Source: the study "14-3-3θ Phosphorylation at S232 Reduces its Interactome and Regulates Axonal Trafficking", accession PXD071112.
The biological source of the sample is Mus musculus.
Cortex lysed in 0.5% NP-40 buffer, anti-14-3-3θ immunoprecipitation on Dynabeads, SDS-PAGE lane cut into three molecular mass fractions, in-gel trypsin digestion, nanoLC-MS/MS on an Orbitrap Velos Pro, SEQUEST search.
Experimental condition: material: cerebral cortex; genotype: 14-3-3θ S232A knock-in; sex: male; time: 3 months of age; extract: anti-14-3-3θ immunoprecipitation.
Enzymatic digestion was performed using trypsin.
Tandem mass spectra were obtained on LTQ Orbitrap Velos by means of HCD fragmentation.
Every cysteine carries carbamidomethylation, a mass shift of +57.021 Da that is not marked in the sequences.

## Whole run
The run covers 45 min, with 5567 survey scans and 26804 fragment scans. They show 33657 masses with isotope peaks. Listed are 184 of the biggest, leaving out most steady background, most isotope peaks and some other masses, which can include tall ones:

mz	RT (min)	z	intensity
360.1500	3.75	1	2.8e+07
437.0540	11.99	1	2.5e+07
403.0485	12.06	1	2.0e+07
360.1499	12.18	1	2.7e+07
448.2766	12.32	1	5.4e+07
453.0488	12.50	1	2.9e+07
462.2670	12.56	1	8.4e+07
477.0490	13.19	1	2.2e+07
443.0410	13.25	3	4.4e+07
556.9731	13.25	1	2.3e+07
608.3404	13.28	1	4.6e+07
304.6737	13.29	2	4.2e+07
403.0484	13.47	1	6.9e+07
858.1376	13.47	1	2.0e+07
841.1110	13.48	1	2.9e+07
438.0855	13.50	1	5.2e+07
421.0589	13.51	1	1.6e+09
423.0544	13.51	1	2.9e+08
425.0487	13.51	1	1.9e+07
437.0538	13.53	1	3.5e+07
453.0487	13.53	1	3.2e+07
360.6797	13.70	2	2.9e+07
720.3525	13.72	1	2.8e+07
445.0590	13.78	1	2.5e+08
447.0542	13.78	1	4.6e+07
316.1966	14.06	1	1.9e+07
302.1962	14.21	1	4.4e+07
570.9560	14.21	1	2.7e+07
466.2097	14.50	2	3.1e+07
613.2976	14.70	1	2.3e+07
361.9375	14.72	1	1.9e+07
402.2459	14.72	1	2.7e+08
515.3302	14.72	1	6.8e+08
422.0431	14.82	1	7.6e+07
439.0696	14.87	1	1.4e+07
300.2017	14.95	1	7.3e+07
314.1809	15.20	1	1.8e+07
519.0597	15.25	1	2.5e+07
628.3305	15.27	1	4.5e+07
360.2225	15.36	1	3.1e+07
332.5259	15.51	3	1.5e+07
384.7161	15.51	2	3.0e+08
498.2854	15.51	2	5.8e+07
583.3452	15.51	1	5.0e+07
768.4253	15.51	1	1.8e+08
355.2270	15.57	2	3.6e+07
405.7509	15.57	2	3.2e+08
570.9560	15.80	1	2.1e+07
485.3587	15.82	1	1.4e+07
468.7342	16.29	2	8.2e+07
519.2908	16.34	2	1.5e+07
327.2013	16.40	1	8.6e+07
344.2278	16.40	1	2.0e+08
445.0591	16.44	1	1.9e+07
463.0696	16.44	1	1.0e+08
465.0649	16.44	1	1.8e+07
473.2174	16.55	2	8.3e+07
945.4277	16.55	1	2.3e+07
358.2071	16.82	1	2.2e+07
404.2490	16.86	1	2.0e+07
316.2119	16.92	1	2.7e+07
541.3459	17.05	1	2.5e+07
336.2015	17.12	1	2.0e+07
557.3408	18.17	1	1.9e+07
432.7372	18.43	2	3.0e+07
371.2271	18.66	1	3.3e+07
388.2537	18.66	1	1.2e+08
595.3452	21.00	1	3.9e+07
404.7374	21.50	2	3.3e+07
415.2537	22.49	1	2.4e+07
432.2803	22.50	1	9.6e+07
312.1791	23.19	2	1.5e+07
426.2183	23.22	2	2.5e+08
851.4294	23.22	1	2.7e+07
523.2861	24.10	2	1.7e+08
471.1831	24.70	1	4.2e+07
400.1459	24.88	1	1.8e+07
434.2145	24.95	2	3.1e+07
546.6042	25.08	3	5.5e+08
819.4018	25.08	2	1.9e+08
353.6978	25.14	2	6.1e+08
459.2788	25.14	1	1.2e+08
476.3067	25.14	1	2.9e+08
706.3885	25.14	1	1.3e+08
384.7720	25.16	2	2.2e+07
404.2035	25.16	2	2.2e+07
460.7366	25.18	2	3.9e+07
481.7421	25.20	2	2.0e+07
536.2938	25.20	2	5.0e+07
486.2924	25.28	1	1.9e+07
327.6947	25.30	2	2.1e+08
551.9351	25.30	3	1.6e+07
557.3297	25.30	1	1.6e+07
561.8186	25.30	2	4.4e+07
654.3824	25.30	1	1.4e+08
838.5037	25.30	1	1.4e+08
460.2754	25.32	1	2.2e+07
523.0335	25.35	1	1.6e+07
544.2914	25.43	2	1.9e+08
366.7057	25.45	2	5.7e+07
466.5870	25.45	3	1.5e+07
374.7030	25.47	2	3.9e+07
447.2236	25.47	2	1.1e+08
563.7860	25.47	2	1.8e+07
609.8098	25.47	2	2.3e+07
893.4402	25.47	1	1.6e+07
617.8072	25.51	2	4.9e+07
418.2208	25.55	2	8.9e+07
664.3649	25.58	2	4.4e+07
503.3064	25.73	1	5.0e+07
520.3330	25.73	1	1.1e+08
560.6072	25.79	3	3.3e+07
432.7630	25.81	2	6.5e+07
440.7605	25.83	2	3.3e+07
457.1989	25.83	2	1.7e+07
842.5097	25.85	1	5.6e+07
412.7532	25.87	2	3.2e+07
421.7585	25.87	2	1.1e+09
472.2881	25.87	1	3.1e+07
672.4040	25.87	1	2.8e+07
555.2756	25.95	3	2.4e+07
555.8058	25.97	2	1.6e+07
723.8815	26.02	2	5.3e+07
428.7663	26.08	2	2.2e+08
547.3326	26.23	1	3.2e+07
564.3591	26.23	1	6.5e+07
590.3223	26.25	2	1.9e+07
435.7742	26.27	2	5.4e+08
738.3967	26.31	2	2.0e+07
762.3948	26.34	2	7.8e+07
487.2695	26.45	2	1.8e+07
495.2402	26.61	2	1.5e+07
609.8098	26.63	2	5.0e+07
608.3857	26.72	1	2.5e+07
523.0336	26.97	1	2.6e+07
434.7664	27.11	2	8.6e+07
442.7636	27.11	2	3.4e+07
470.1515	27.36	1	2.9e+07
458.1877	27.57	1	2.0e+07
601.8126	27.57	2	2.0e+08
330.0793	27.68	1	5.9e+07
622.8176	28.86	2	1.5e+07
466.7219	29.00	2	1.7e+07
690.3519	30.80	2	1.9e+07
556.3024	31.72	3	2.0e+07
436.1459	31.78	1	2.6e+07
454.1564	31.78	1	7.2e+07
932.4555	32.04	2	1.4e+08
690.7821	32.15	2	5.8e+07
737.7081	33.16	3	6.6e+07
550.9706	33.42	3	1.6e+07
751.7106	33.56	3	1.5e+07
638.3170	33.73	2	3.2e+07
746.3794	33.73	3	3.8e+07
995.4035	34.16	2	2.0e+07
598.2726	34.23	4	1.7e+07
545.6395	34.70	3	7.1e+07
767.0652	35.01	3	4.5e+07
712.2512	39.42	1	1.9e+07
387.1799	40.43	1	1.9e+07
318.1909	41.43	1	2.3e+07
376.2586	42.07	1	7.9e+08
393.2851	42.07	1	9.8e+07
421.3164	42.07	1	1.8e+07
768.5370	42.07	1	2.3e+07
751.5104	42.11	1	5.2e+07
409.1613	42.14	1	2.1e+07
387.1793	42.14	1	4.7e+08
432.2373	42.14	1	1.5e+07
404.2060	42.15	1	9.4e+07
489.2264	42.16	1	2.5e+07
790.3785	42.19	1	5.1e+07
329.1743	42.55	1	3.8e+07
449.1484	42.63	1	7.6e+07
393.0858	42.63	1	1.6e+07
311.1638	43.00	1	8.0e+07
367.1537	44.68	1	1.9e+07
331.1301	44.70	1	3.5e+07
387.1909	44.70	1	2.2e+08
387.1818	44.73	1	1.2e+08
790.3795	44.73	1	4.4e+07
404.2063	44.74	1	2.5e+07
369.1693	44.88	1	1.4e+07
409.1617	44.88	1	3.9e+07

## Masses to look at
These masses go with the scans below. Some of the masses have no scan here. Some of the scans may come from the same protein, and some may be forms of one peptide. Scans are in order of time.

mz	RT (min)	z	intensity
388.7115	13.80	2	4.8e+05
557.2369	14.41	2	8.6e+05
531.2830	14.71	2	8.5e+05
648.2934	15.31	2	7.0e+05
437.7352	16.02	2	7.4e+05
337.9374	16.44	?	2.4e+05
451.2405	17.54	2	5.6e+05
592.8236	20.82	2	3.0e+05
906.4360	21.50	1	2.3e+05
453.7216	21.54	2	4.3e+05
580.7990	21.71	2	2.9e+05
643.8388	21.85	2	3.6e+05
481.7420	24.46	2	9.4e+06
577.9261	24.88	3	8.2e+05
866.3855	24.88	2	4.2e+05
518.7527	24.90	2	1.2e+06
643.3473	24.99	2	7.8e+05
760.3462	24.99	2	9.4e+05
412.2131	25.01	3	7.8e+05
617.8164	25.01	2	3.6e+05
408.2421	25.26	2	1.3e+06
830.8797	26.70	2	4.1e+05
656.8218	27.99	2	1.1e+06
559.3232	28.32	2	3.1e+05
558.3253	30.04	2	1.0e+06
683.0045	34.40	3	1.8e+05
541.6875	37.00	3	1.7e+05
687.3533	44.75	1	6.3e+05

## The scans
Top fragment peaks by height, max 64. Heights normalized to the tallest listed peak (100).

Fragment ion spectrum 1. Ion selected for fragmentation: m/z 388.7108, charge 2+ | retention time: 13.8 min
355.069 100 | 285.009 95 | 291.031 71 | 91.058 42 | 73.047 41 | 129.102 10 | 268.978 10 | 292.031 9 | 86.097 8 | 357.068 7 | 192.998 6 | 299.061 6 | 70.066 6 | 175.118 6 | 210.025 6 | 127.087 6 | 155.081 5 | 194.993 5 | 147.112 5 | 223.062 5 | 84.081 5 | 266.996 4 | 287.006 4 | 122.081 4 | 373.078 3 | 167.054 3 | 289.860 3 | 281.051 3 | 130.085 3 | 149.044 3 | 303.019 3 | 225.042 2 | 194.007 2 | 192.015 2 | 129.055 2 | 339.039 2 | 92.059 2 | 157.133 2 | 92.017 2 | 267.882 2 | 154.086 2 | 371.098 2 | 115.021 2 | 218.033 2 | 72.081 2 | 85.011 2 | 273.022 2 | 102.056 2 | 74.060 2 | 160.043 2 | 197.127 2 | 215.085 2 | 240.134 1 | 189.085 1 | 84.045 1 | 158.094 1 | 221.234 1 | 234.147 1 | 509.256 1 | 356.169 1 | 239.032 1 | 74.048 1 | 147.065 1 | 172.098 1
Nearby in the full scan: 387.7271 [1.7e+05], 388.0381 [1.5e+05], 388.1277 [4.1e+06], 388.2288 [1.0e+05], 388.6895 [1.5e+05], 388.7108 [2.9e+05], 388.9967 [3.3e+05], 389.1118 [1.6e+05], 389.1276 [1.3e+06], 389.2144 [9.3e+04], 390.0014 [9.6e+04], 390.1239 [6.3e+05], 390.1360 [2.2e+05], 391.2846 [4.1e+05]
Peak annotations:
mz,ion
147.11,y1 +K
234.15,y2 +S
509.26,y5 +TSS
155.08,b2 +GP
129.10,y1-H2O
130.09,y1-NH3
127.09,a2
70.07,immonium P
74.06,immonium T
84.08,immonium K-NH3
86.10,immonium L/I
Plausible peptides: {"GPITSSSK": 0.90}

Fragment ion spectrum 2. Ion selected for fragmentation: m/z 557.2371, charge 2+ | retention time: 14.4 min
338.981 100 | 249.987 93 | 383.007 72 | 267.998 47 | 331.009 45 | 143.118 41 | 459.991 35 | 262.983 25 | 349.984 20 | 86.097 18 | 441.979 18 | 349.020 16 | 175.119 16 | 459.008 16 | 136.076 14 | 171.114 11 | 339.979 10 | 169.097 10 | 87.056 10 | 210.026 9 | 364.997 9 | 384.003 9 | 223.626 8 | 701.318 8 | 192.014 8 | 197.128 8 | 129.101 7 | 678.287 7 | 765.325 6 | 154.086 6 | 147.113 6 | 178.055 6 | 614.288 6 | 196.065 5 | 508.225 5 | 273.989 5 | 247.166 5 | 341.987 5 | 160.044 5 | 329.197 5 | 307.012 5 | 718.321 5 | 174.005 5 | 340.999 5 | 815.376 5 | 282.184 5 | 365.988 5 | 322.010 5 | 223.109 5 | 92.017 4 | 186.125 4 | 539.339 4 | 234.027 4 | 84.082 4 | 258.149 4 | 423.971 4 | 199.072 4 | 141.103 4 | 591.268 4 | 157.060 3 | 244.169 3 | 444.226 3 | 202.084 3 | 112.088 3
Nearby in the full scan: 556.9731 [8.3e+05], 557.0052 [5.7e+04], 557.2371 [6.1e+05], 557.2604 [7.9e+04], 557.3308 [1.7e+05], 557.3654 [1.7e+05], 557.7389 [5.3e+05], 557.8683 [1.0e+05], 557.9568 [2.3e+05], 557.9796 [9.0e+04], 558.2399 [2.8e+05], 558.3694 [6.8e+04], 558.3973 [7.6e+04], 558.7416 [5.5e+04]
Peak annotations:
mz,ion
175.12,y1 +R
508.23,y4 +DM[+15.9949]A
171.11,b2 +GL
329.20,y3-CH4SO
444.23,y4-CH4SO
678.29,y6-CH4SO
765.33,y7-CH4SO
143.12,a2
86.10,immonium L/I
87.06,immonium N
112.09,immonium R-NH3
Plausible peptides: {"GLNSSM[+15.9949]DM[+15.9949]AR": 0.90}

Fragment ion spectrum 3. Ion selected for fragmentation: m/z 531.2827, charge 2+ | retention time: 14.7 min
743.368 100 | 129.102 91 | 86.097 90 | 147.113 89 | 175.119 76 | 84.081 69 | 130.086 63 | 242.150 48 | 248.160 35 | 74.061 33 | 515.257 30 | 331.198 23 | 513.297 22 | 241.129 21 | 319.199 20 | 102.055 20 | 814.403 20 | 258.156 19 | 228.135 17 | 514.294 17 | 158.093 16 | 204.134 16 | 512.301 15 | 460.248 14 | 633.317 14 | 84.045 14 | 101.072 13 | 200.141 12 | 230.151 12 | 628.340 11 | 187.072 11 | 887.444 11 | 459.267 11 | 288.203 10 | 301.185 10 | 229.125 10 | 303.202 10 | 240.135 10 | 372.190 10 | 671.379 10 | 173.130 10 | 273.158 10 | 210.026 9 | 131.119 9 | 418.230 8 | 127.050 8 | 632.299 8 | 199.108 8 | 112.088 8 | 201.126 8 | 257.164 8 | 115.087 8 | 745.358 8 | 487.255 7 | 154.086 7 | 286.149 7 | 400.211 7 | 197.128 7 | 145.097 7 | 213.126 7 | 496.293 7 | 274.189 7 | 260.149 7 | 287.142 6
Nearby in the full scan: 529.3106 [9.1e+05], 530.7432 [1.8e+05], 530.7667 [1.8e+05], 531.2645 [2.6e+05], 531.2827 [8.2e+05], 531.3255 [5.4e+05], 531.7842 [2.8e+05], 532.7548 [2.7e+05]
Peak annotations:
mz,ion
147.11,y1 +K
248.16,y2 +T
319.20,y3 +A
258.16,b2 +TR
515.26,b4 +QE
628.34,b5 +L
743.37,b6 +D
372.19,b6++
814.40,b7 +A
129.10,y1-H2O
130.09,y1-NH3
230.15,y2-H2O
301.19,y3-H2O
241.13,b2-NH3
74.06,a1
487.26,a4
187.07,int. DA
84.05,immonium E-H2O
84.08,immonium K-NH3
86.10,immonium L/I
101.07,immonium Q
102.06,immonium E
112.09,immonium R-NH3
Plausible peptides: {"TRQELDATK": 0.99}

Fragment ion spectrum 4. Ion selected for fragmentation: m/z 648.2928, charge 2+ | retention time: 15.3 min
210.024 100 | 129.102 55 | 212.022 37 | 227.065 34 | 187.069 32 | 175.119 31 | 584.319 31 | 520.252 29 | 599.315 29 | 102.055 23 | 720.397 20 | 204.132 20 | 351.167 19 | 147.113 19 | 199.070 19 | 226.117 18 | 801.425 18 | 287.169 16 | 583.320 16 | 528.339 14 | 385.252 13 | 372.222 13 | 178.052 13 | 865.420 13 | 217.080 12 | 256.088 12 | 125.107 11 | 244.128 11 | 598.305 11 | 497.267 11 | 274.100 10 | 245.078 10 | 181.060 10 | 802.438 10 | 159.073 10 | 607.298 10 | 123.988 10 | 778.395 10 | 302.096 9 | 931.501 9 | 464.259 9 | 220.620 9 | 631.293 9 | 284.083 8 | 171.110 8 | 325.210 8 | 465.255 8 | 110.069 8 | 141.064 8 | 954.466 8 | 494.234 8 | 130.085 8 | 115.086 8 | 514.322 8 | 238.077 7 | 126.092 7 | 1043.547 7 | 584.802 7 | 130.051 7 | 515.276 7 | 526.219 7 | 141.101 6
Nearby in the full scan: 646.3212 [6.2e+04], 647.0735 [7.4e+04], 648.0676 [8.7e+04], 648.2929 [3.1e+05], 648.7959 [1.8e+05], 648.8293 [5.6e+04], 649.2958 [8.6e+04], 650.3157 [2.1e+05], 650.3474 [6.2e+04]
Peak annotations:
mz,ion
147.11,y1 +K
204.13,y2 +G
351.17,y3 +M[+15.9949]
464.26,y4 +L
778.40,y7 +ADK
865.42,y8 +S
245.08,b2 +ED
302.10,b3 +G
129.10,y1-H2O
130.09,y1-NH3
287.17,y3-CH4SO
528.34,y5-CH4SO
227.07,b2-H2O
284.08,b3-H2O
102.06,a1
217.08,a2
274.10,a3
Plausible peptides: {"EDGESADKLM[+15.9949]GK": 0.99}

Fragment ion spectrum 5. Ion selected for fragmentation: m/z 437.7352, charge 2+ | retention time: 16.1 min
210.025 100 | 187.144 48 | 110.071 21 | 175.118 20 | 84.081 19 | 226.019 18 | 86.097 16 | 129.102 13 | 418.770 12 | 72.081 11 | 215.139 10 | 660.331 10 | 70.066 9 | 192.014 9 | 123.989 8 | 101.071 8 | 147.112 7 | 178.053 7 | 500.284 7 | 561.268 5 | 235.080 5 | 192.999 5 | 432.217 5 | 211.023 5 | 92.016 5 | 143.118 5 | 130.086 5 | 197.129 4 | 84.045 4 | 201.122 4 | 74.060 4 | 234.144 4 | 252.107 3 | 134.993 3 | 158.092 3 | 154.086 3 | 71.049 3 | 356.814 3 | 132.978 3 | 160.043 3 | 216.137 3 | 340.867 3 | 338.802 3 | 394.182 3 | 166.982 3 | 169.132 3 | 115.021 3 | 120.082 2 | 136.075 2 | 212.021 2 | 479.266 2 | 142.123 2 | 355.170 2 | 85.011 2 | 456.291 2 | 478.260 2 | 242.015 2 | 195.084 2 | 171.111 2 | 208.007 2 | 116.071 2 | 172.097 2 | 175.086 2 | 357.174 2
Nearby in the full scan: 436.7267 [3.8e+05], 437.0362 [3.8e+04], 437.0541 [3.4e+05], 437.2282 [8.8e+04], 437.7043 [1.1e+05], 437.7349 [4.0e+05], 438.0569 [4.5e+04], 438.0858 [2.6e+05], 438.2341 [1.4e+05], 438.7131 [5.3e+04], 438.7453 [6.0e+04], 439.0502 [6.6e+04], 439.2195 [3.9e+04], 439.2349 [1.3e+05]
Peak annotations:
mz,ion
175.12,y1 +R
432.22,y3 +QE
561.27,y4 +E
660.33,y5 +V
215.14,b2 +TL
158.09,y1-NH3
197.13,b2-H2O
74.06,a1
187.14,a2
357.17,int. VEQ
72.08,immonium V
84.05,immonium E-H2O
86.10,immonium L/I
101.07,immonium Q
216.14,b2 13C
Plausible peptides: {"TLVEQER": 0.99}

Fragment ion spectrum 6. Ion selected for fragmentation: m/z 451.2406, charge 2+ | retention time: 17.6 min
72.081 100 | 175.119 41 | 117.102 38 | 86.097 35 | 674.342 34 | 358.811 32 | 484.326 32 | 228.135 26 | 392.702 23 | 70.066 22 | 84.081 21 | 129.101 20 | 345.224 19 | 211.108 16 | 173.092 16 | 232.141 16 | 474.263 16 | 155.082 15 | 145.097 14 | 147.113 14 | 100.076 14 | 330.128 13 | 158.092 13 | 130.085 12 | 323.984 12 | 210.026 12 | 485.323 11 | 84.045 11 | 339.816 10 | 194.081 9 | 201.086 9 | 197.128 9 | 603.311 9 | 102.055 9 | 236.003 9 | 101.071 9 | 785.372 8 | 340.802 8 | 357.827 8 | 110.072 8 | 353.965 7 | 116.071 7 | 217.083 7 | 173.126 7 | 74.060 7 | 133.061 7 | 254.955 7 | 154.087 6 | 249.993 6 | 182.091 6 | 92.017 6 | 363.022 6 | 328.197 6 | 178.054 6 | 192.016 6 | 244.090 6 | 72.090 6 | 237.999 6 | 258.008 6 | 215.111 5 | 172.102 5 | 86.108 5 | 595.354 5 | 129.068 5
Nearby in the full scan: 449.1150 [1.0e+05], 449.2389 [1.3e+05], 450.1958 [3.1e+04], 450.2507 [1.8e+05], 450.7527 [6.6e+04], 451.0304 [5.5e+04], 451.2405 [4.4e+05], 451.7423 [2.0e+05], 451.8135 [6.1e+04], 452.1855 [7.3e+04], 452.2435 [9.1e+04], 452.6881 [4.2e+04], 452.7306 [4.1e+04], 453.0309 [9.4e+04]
Peak annotations:
mz,ion
175.12,y1 +R
232.14,y2 +G
345.22,y3 +L
474.26,y4 +E
603.31,y5 +E
674.34,y6 +A
228.14,b2 +VQ
158.09,y1-NH3
215.11,y2-NH3
328.20,y3-NH3
785.37,y7-NH3
392.70,y7-H2O++
211.11,b2-NH3
173.09,int. AE-CO
201.09,int. AE
330.13,int. AEE
72.08,immonium V
84.05,immonium E-H2O
86.10,immonium L/I
101.07,immonium Q
102.06,immonium E
Plausible peptides: {"VQAEELGR": 0.99}

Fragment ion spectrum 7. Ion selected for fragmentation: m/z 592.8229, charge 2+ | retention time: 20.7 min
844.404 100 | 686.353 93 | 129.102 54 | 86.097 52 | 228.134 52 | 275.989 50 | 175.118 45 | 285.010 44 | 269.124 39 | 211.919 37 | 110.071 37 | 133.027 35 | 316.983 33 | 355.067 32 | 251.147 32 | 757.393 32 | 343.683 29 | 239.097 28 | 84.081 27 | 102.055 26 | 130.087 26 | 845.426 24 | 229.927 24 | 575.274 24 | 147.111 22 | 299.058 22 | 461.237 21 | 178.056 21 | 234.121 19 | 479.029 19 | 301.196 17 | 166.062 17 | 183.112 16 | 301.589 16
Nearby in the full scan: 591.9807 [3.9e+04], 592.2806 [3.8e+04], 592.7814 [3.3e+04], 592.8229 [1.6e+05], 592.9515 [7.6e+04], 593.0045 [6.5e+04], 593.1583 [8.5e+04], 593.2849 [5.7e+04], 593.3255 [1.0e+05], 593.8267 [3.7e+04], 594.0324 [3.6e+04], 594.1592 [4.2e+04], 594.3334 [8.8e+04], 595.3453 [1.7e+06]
Peak annotations:
mz,ion
175.12,y1 +R
461.24,y4 +SQA
686.35,y6 +PQ
343.68,y6++
757.39,y7 +A
228.13,b3 +AGV
86.10,immonium L/I
Plausible peptides: {"AGVISAPQSQAR": 0.95}

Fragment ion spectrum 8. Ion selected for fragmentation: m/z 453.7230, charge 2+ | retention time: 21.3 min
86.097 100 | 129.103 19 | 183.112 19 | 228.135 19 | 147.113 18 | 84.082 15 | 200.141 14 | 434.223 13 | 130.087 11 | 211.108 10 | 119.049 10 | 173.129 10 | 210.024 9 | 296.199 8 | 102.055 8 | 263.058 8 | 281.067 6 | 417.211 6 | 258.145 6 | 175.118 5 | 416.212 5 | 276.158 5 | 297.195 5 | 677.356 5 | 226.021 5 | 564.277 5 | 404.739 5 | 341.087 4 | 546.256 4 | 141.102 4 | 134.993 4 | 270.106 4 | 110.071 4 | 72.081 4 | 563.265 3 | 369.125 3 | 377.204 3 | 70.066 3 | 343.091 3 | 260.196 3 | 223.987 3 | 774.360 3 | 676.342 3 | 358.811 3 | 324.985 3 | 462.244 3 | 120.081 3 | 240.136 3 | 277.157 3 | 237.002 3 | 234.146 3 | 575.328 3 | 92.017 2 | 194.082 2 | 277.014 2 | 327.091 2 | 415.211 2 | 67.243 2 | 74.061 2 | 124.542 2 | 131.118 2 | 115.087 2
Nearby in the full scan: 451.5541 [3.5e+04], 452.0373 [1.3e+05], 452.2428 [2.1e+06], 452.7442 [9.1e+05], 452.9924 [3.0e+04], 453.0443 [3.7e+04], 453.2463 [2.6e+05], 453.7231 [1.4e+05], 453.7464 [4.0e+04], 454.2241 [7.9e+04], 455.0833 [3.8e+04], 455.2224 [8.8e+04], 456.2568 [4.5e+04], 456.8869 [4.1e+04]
Peak annotations:
mz,ion
147.11,y1 +K
276.16,y2 +E
377.20,y3 +T
434.22,y4 +G
563.27,y5 +E
676.34,y6 +I
129.10,y1-H2O
130.09,y1-NH3
258.15,y2-H2O
416.21,y4-H2O
74.06,a1
84.08,immonium K-NH3
86.10,immonium L/I
102.06,immonium E
Plausible peptides: {"TEIEGTEK": 0.99}

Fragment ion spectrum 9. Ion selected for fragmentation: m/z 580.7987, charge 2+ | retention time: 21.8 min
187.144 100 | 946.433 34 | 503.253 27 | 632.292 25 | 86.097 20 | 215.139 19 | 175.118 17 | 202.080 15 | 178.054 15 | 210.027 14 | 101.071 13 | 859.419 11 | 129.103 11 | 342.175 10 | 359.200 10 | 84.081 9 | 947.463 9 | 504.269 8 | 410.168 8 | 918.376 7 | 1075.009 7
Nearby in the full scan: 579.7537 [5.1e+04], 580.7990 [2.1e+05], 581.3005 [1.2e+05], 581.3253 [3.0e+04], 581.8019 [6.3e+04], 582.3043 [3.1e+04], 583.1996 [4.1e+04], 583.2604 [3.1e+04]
Peak annotations:
mz,ion
175.12,y1 +R
359.20,y3 +PS
503.25,y5 +GS
632.29,y6 +E
859.42,y8 +NL
946.43,y9 +S
215.14,b2 +TI
342.18,y3-NH3
187.14,a2
202.08,int. SN
86.10,immonium L/I
Plausible peptides: {"TISNLEGSPSR": 0.99}

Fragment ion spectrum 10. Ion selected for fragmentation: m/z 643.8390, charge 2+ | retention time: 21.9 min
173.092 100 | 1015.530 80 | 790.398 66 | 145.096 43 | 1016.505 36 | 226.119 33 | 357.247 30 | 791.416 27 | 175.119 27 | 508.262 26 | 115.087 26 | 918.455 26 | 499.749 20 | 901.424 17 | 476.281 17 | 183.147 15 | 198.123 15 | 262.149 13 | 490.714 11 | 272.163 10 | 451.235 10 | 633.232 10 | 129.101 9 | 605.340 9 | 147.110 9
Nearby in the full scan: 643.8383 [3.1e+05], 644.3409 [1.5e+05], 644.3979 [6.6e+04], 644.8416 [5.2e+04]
Peak annotations:
mz,ion
175.12,y1 +R
262.15,y2 +S
476.28,y4 +TL
605.34,y5 +E
790.40,y7 +GQ
918.46,y8 +Q
1015.53,y9 +P
508.26,y9++
173.09,b2 +TA
272.16,b3 +V
901.42,y8-NH3
451.24,y8-NH3++
499.75,y9-NH3++
145.10,a2
198.12,int. PQ-CO
226.12,int. PQ
Plausible peptides: {"TAVPQGQETLSR": 0.99}

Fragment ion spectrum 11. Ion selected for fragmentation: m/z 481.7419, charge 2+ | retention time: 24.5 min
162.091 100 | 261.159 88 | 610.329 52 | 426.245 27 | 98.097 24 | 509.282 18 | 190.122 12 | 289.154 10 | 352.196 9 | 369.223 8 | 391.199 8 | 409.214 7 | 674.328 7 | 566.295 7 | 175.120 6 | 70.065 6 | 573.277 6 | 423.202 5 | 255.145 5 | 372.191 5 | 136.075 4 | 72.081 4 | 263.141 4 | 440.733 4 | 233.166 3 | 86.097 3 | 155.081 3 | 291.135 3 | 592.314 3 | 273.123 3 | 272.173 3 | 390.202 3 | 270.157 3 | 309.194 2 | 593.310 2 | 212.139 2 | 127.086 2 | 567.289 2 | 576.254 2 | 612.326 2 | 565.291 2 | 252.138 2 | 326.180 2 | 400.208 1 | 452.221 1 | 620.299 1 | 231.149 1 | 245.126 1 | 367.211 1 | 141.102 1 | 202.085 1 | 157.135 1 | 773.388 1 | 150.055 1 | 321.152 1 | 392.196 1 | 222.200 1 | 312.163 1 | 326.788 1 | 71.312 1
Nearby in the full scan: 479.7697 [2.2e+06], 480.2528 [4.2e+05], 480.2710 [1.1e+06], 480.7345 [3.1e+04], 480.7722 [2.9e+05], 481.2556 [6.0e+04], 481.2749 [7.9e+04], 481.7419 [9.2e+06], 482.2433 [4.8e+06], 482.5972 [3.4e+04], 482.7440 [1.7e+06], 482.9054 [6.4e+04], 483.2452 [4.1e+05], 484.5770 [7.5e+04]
Peak annotations: no ion series assigned
Plausible peptides: unidentified

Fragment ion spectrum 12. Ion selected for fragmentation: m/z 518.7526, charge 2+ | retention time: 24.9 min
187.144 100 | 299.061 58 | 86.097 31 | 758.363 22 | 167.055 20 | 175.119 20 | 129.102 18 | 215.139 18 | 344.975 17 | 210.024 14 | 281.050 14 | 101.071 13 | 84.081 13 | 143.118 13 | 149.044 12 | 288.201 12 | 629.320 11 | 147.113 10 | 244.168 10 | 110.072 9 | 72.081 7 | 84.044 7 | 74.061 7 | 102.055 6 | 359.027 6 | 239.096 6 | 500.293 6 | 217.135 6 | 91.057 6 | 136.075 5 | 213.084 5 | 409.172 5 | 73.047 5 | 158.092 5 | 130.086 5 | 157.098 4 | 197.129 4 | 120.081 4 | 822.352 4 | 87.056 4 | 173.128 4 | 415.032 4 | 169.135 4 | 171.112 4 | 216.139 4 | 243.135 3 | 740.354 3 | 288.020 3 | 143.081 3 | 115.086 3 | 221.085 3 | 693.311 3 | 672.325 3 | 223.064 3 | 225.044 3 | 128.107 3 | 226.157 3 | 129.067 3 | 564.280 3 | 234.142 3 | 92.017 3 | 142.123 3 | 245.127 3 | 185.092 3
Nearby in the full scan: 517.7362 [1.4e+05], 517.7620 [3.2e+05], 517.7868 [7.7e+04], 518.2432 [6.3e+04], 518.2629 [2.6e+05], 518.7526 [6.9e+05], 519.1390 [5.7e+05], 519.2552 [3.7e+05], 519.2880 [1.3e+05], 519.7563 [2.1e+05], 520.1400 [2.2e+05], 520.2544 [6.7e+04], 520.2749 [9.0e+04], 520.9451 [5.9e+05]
Peak annotations:
mz,ion
175.12,y1 +R
288.20,y2 +L
564.28,y4 +M[+15.9949]E
693.31,y5 +E
822.35,y6 +E
215.14,b2 +TL
158.09,y1-NH3
629.32,y5-CH4SO
758.36,y6-CH4SO
197.13,b2-H2O
74.06,a1
187.14,a2
84.04,immonium E-H2O
86.10,immonium L/I
102.06,immonium E
216.14,b2 13C
Plausible peptides: {"TLEEM[+15.9949]ELR": 0.99}

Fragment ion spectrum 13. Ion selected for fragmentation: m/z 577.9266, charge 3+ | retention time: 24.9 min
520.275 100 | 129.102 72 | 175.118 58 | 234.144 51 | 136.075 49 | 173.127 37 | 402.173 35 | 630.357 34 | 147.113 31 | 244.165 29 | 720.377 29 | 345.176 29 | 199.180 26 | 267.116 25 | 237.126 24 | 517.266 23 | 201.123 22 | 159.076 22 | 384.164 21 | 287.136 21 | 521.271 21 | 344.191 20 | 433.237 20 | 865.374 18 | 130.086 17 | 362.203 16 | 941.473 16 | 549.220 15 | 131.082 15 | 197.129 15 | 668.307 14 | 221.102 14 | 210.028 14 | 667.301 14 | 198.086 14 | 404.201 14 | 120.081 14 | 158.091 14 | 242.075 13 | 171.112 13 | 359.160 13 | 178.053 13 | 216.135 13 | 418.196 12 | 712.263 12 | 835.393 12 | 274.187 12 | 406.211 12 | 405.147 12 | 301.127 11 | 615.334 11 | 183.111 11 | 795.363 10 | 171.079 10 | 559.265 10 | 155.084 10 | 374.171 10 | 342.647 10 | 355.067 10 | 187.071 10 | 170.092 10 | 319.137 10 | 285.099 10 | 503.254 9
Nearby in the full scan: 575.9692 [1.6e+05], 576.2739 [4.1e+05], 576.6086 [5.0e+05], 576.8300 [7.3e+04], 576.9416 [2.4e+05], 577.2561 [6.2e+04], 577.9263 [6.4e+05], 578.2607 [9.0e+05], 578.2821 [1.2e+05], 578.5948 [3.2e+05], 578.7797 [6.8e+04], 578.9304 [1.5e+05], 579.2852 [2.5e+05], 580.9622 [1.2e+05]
Peak annotations:
mz,ion
147.11,y1 +K
234.14,y2 +S
362.20,y3 +Q
433.24,y4 +A
520.28,y5 +S
720.38,y7 +SI
835.39,y8 +D
418.20,y8++
402.17,b3 +TYH
549.22,b4 +M[+15.9949]
712.26,b5 +Y
129.10,y1-H2O
130.09,y1-NH3
216.14,y2-H2O
344.19,y3-H2O
345.18,y3-NH3
503.25,y5-NH3
615.33,y6-H2O
384.16,b3-H2O
405.15,b6-NH3++
237.13,a2
374.17,a3
131.08,int. SA-CO
159.08,int. SA
173.13,int. SI-CO
183.11,int. SI-H2O
187.07,int. AD
201.12,int. SI
285.10,int. HM[+15.9949]
287.14,int. SAQ
301.13,int. YH
136.08,immonium Y
521.27,y5 13C
Plausible peptides: {"TYHM[+15.9949]YNADSISAQSK": 0.99}

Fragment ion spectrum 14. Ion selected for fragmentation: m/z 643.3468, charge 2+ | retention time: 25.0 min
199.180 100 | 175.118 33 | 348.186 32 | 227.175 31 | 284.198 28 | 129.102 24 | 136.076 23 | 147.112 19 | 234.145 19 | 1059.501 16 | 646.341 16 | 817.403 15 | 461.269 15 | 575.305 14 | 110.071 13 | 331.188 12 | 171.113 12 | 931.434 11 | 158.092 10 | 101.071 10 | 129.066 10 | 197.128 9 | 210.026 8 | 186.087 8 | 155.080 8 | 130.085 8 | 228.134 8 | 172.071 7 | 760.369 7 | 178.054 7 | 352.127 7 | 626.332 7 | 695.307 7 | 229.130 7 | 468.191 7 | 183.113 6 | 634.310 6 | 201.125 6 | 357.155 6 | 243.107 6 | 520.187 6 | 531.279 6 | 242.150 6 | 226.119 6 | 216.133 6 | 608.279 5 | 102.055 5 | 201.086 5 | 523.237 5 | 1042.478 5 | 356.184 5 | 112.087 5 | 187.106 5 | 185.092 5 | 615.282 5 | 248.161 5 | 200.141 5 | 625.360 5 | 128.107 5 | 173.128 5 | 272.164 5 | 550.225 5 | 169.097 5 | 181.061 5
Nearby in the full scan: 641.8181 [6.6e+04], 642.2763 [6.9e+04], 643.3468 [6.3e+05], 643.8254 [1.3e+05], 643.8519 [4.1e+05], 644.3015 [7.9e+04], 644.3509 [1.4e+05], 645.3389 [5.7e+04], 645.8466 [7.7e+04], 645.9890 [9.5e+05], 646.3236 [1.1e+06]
Peak annotations:
mz,ion
147.11,y1 +K
234.15,y2 +S
348.19,y3 +N
461.27,y4 +I
575.31,y5 +N
646.34,y6 +A
760.37,y7 +N
817.40,y8 +G
931.43,y9 +N
1059.50,y11 +GA
227.18,b2 +LL
284.20,b3 +G
129.10,y1-H2O
130.09,y1-NH3
216.13,y2-H2O
1042.48,y11-NH3
199.18,a2
634.31,parent-H2O++
101.07,int. GA-CO
129.07,int. GA
158.09,int. AN-CO
171.11,int. LG
172.07,int. NG
186.09,int. AN
200.14,int. NI-CO
228.13,int. NI
242.15,int. LGA
243.11,int. GAN
356.18,int. LGAN
Plausible peptides: {"LLGANGNANINSK": 0.99}

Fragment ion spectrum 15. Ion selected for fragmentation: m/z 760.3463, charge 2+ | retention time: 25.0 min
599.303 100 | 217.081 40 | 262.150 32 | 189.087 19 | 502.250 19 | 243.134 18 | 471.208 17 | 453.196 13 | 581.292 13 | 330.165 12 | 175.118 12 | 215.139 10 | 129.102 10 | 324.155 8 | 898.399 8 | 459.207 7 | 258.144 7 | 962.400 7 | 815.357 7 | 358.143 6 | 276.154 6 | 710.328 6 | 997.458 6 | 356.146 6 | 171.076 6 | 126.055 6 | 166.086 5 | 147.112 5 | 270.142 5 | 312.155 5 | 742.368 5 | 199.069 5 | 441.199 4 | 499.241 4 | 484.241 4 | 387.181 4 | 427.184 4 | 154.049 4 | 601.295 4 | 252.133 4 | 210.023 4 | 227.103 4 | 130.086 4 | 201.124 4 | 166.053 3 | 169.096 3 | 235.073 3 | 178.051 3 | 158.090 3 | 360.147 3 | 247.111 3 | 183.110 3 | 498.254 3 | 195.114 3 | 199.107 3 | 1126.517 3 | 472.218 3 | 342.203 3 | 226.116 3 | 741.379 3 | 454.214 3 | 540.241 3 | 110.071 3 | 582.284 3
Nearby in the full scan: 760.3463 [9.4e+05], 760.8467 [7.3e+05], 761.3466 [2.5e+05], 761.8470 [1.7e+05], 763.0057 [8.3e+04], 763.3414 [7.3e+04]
Peak annotations:
mz,ion
147.11,y1 +K
276.15,y2 +E
502.25,y4 +PE
599.30,y5 +P
962.40,y8 +M[+15.9949]SE
217.08,b2 +SE
330.17,b3 +I
459.21,b4 +E
129.10,y1-H2O
130.09,y1-NH3
258.14,y2-H2O
387.18,y3-H2O
484.24,y4-H2O
581.29,y5-H2O
710.33,y6-H2O
1126.52,y10-CH4SO
199.07,b2-H2O
312.16,b3-H2O
441.20,b4-H2O
189.09,a2
195.11,int. PP
199.11,int. EP-CO
215.14,int. EI-CO
227.10,int. EP
235.07,int. M[+15.9949]S
243.13,int. EI
247.11,int. VM[+15.9949]
324.16,int. EPP
342.20,int. IEV
356.15,int. PEE
453.20,int. EPPE
Plausible peptides: {"SEIEVM[+15.9949]SEPPEEK": 0.99}

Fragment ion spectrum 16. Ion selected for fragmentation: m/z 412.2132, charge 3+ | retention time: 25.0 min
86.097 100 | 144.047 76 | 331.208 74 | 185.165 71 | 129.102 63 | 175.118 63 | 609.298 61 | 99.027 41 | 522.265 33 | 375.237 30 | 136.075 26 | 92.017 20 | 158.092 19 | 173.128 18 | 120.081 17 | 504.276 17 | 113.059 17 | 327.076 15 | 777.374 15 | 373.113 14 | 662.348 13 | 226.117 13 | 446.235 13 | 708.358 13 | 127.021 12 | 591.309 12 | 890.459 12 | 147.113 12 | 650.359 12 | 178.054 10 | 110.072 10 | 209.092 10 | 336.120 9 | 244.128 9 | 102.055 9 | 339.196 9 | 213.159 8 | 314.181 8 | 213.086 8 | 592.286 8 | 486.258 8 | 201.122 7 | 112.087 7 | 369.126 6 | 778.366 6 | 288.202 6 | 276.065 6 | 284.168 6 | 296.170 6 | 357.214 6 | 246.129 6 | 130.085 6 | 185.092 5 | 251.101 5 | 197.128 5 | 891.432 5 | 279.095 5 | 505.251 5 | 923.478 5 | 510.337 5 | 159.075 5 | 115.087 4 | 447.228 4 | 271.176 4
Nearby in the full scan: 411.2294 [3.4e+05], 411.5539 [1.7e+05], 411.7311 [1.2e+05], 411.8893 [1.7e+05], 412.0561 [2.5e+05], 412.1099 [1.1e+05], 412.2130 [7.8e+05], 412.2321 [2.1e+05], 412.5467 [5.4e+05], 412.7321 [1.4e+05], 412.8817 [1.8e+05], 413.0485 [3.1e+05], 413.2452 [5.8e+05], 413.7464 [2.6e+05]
Peak annotations:
mz,ion
175.12,y1 +R
522.27,y4 +PSY
650.36,y5 +K
923.48,y7 +CI
197.13,b2 +VP
158.09,y1-NH3
373.11,int. PDC
86.10,immonium L/I
112.09,immonium R-NH3
136.08,immonium Y
Plausible peptides: {"VPDCIKPSYR": 0.99}

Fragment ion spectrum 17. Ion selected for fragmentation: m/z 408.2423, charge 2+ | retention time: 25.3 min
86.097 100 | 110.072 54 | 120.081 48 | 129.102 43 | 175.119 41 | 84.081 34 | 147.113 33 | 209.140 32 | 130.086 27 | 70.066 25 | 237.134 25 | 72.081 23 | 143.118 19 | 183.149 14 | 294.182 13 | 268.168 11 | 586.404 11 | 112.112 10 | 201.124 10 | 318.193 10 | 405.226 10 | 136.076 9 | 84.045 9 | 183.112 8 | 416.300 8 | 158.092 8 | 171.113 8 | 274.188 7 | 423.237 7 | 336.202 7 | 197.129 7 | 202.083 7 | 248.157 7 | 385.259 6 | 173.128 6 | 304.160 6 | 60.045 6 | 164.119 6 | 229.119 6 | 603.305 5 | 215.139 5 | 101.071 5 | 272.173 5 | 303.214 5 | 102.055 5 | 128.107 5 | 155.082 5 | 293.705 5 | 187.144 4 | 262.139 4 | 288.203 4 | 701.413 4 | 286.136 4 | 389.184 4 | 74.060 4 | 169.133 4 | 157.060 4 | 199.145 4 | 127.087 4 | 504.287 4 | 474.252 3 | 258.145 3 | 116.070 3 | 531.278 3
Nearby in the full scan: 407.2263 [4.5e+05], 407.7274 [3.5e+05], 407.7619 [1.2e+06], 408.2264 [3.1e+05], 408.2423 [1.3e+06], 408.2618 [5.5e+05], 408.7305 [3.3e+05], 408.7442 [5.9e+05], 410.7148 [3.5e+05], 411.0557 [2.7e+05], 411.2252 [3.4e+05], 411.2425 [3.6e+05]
Peak annotations:
mz,ion
147.11,y1 +K
294.18,y2 +F
237.13,b2 +HV
336.20,b3 +V
423.24,b4 +S
129.10,y1-H2O
130.09,y1-NH3
318.19,b3-H2O
405.23,b4-H2O
504.29,b5-H2O
209.14,a2
60.05,immonium S
72.08,immonium V
84.08,immonium K-NH3
110.07,immonium H
120.08,immonium F
Plausible peptides: {"HVVSVFK": 0.99}

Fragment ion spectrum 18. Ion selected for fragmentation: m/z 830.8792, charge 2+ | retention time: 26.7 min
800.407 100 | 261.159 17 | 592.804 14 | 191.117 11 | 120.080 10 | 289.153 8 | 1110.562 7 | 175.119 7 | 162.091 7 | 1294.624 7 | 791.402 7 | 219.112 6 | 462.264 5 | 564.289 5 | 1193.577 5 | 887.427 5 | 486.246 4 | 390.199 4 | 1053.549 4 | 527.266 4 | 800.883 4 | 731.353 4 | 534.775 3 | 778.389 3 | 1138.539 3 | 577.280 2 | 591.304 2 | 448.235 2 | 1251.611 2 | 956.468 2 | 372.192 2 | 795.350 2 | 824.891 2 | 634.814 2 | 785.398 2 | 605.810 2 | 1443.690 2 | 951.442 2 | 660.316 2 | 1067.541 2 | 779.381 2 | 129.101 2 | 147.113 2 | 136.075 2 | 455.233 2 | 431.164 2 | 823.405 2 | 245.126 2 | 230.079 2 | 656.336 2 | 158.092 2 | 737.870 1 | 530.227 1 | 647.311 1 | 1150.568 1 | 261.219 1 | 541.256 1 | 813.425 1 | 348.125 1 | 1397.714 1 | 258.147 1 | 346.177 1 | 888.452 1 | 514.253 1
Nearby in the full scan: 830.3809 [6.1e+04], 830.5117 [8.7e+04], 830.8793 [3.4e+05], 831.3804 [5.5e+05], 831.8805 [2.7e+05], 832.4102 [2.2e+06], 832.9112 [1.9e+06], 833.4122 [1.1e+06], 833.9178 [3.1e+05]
Peak annotations:
mz,ion
147.11,y1 +K
448.24,y4 +TAE
577.28,y5 +E
795.35,y7 +AM[+15.9949]
951.44,y9 +GV
219.11,b2 +AF
129.10,y1-H2O
258.15,y2-H2O
660.32,y6-CH4SO
731.35,y7-CH4SO
530.23,b5-NH3
191.12,a2
120.08,immonium F
136.08,immonium Y
Plausible peptides: {"AFVDNYGVAM[+15.9949]ETAEK": 0.90}

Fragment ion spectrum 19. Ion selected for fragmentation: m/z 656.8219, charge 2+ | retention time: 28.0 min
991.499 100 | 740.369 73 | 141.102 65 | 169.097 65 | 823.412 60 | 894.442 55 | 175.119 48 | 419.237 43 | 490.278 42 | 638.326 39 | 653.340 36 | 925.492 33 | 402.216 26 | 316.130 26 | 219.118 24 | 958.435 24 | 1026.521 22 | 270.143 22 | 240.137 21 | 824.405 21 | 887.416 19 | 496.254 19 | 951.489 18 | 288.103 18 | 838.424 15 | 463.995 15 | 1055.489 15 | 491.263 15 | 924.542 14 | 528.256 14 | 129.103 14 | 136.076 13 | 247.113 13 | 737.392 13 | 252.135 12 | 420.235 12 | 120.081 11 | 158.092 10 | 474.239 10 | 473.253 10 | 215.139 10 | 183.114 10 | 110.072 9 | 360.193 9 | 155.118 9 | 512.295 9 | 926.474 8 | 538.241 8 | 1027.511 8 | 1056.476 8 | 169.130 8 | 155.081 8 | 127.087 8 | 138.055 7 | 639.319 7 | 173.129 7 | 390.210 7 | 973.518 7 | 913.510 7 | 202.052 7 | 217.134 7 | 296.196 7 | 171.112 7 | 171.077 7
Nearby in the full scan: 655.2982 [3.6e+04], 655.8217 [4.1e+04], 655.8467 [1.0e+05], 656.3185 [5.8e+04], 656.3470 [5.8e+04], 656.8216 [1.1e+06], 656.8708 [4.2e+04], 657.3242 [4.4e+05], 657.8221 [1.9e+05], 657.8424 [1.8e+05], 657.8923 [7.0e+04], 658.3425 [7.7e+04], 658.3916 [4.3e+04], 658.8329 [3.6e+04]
Peak annotations:
mz,ion
175.12,y1 +R
419.24,y3 +PF
490.28,y4 +A
653.34,y5 +Y
740.37,y6 +S
887.42,y7 +M[+15.9949]
958.44,y8 +A
1055.49,y9 +P
528.26,y9++
158.09,y1-NH3
402.22,y3-NH3
473.25,y4-NH3
823.41,y7-CH4SO
894.44,y8-CH4SO
991.50,y9-CH4SO
496.25,y9-CH4SO++
240.14,b3-H2O
316.13,int. PAM[+15.9949]
120.08,immonium F
136.08,immonium Y
420.24,y3 13C
824.41,y7-CH4SO 13C
1056.48,y9 13C
Plausible peptides: {"GSIPAM[+15.9949]SYAPFR": 0.99}

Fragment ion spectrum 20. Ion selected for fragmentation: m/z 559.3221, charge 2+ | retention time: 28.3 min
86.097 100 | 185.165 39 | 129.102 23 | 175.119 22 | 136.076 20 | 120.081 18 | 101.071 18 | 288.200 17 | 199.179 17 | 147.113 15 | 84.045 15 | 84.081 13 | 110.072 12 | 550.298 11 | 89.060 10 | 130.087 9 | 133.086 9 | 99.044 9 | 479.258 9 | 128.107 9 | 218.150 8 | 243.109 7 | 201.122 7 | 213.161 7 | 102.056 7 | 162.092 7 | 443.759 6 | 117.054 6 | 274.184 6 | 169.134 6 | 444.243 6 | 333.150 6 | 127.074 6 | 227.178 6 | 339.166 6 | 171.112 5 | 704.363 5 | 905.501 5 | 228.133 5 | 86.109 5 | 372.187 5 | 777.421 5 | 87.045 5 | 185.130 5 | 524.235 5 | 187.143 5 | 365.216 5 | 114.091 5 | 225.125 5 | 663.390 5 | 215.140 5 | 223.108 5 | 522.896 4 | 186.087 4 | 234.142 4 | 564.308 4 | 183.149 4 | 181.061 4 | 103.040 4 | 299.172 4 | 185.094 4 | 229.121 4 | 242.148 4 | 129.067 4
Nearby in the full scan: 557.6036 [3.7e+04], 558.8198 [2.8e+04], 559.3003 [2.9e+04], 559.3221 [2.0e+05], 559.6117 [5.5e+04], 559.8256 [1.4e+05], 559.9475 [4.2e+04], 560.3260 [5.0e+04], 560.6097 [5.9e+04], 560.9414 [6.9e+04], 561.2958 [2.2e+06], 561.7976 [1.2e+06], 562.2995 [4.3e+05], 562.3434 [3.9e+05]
Peak annotations:
mz,ion
147.11,y1 +K
218.15,y2 +A
365.22,y3 +F
479.26,y4 +N
550.30,y5 +A
663.39,y6 +L
777.42,y7 +N
905.50,y8 +Q
213.16,b2 +VI
129.10,y1-H2O
130.09,y1-NH3
201.12,y2-NH3
185.17,a2
299.17,int. NLA
84.05,immonium Q-NH3
84.08,immonium K-NH3
86.10,immonium L/I
101.07,immonium Q
120.08,immonium F
Plausible peptides: {"VIQNLANFAK": 0.99}

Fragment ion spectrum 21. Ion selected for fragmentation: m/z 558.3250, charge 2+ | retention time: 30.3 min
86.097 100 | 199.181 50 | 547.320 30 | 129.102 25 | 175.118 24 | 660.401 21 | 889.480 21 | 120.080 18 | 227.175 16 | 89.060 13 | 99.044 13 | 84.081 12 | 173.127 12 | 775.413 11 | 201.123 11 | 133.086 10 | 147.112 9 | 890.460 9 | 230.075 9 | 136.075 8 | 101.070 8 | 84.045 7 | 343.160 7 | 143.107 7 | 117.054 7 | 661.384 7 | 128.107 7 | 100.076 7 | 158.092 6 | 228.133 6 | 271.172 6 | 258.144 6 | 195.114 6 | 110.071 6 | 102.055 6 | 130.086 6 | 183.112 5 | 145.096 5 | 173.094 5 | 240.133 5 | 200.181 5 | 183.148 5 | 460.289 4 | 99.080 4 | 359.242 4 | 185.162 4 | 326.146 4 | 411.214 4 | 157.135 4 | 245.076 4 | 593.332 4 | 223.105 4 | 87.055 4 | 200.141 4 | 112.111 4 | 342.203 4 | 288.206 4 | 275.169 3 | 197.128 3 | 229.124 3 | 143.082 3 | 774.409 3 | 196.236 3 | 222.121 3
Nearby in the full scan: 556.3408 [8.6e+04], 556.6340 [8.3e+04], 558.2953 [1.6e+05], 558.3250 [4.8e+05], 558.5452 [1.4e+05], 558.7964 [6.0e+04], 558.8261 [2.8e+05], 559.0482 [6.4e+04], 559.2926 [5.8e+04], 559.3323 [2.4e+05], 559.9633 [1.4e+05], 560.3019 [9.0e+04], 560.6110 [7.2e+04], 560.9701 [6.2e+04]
Peak annotations:
mz,ion
175.12,y1 +R
288.21,y2 +L
359.24,y3 +A
460.29,y4 +T
547.32,y5 +S
660.40,y6 +I
775.41,y7 +D
889.48,y8 +N
227.18,b2 +LL
158.09,y1-NH3
271.17,y2-NH3
342.20,y3-NH3
199.18,a2
145.10,int. TA-CO
173.09,int. TA
173.13,int. IS-CO
183.11,int. IS-H2O
200.14,int. LN-CO
201.12,int. IS
228.13,int. LN
230.08,int. ND
343.16,int. LND
86.10,immonium L/I
87.06,immonium N
200.18,a2 13C
Plausible peptides: {"LLNDISTALR": 0.99}

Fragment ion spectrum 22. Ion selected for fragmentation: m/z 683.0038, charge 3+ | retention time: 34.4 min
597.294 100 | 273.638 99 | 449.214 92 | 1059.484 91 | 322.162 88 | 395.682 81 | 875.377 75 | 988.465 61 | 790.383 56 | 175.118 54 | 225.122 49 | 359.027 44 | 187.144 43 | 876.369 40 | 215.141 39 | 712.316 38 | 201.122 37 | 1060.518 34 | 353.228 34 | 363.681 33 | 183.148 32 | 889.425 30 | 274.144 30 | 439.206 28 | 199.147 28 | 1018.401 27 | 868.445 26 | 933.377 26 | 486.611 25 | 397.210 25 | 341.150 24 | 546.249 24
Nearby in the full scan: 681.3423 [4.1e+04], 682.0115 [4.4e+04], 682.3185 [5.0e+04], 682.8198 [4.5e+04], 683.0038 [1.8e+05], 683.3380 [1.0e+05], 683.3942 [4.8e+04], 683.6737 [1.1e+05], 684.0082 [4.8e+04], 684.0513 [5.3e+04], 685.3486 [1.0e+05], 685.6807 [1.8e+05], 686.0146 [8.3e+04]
Peak annotations:
mz,ion
175.12,y1 +R
597.29,y5
712.32,y6 +D
875.38,y7 +Y
1059.48,y9 +AL
449.21,b4
546.25,b5 +P
273.64,b5++
322.16,b6++ +P
790.38,b7 +M[+15.9949]
395.68,b7++
889.43,b8 +V
988.47,b9 +V
199.15,int. VV
439.21,int. PPPM[+15.9949]
274.14,b5++ 13C
876.37,y7 13C
Plausible peptides: {"HVDPPPM[+15.9949]VVALYDYTASR": 0.98}

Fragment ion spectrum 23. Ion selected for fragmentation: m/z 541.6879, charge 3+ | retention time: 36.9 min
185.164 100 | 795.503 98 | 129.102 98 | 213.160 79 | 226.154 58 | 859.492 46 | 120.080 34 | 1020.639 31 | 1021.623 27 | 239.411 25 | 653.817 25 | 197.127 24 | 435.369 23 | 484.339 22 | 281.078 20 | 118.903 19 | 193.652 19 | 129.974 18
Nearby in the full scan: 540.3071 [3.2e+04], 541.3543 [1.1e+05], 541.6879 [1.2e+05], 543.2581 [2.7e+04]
Peak annotations:
mz,ion
859.49,y7
213.16,b2 +VL
795.50,y7-CH4SO
185.16,a2
Plausible peptides: {"VLLVLPKPTLIIM[+15.9949]R isolated at M+1": 0.60}

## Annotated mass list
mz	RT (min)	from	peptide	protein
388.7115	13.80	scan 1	GPITSSSK	Skt
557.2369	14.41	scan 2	GLNSSM[+15.9949]DM[+15.9949]AR	Syngap1
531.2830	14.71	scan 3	TRQELDATK	Erc2
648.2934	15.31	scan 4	EDGESADKLM[+15.9949]GK	Bcr
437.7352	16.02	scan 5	TLVEQER	Skt
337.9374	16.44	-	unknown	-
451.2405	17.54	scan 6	VQAEELGR	Ppip5k1 (or a close relative)
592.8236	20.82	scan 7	AGVISAPQSQAR	Synj1
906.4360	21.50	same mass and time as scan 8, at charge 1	TEIEGTEK	Ptk2b (or a close relative)
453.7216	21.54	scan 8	TEIEGTEK	Ptk2b (or a close relative)
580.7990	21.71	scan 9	TISNLEGSPSR	Erc2
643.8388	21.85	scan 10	TAVPQGQETLSR	Ank2
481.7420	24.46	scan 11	unknown	-
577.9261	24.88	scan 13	TYHM[+15.9949]YNADSISAQSK	Srgap2
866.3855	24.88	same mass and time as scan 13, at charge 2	TYHM[+15.9949]YNADSISAQSK	Srgap2
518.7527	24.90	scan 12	TLEEM[+15.9949]ELR	Erc2 (or a close relative)
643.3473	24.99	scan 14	LLGANGNANINSK	Ahi1
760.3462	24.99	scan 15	SEIEVM[+15.9949]SEPPEEK	Srgap2
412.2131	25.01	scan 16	VPDCIKPSYR	Ahi1
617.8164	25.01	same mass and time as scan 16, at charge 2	VPDCIKPSYR	Ahi1
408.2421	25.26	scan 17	HVVSVFK	Fry
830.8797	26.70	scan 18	AFVDNYGVAM[+15.9949]ETAEK	Bcr
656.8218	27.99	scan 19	GSIPAM[+15.9949]SYAPFR	Syngap1
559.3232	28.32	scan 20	VIQNLANFAK	a variant or close relative of Syngap1
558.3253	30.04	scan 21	LLNDISTALR	Syngap1
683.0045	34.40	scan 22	HVDPPPM[+15.9949]VVALYDYTASR	Ahi1
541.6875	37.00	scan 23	VLLVLPKPTLIIM[+15.9949]R isolated at M+1 (uncertain)	Srgap2, if the peptide is right
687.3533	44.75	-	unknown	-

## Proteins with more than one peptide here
- Scans 1 and 5: 2 peptides of Sickle tail protein (Skt, A2AQ25). These scans cover residues 584-591 and 705-711 of its 1946 residues.
- Scans 2, 19, 20 and 21: 4 peptides of Ras/Rap GTPase-activating protein SynGAP (Syngap1, F6SEU4) or of its close relatives.
- Scans 3, 9 and 12: 3 peptides of ERC protein 2 (Erc2, Q6PH08). These scans cover residues 7-17, 283-290 and 812-820 of its 957 residues. 1 of the peptides could also come from a close relative.
- Scans 4 and 18: 2 peptides of Breakpoint cluster region protein (Bcr, Q6PAJ1). These scans cover residues 592-606 and 988-999 of its 1270 residues.
- Scans 13 and 15: 2 peptides of SLIT-ROBO Rho GTPase-activating protein 2 (Srgap2, Q91Z67). These scans cover residues 166-180 and 799-811 of its 1071 residues. Scan 23 may belong here too.
- Scans 14, 16 and 22: 3 peptides of Jouberin (Ahi1, Q8K3E5). These scans cover residues 331-343, 389-398 and 900-917 of its 1047 residues.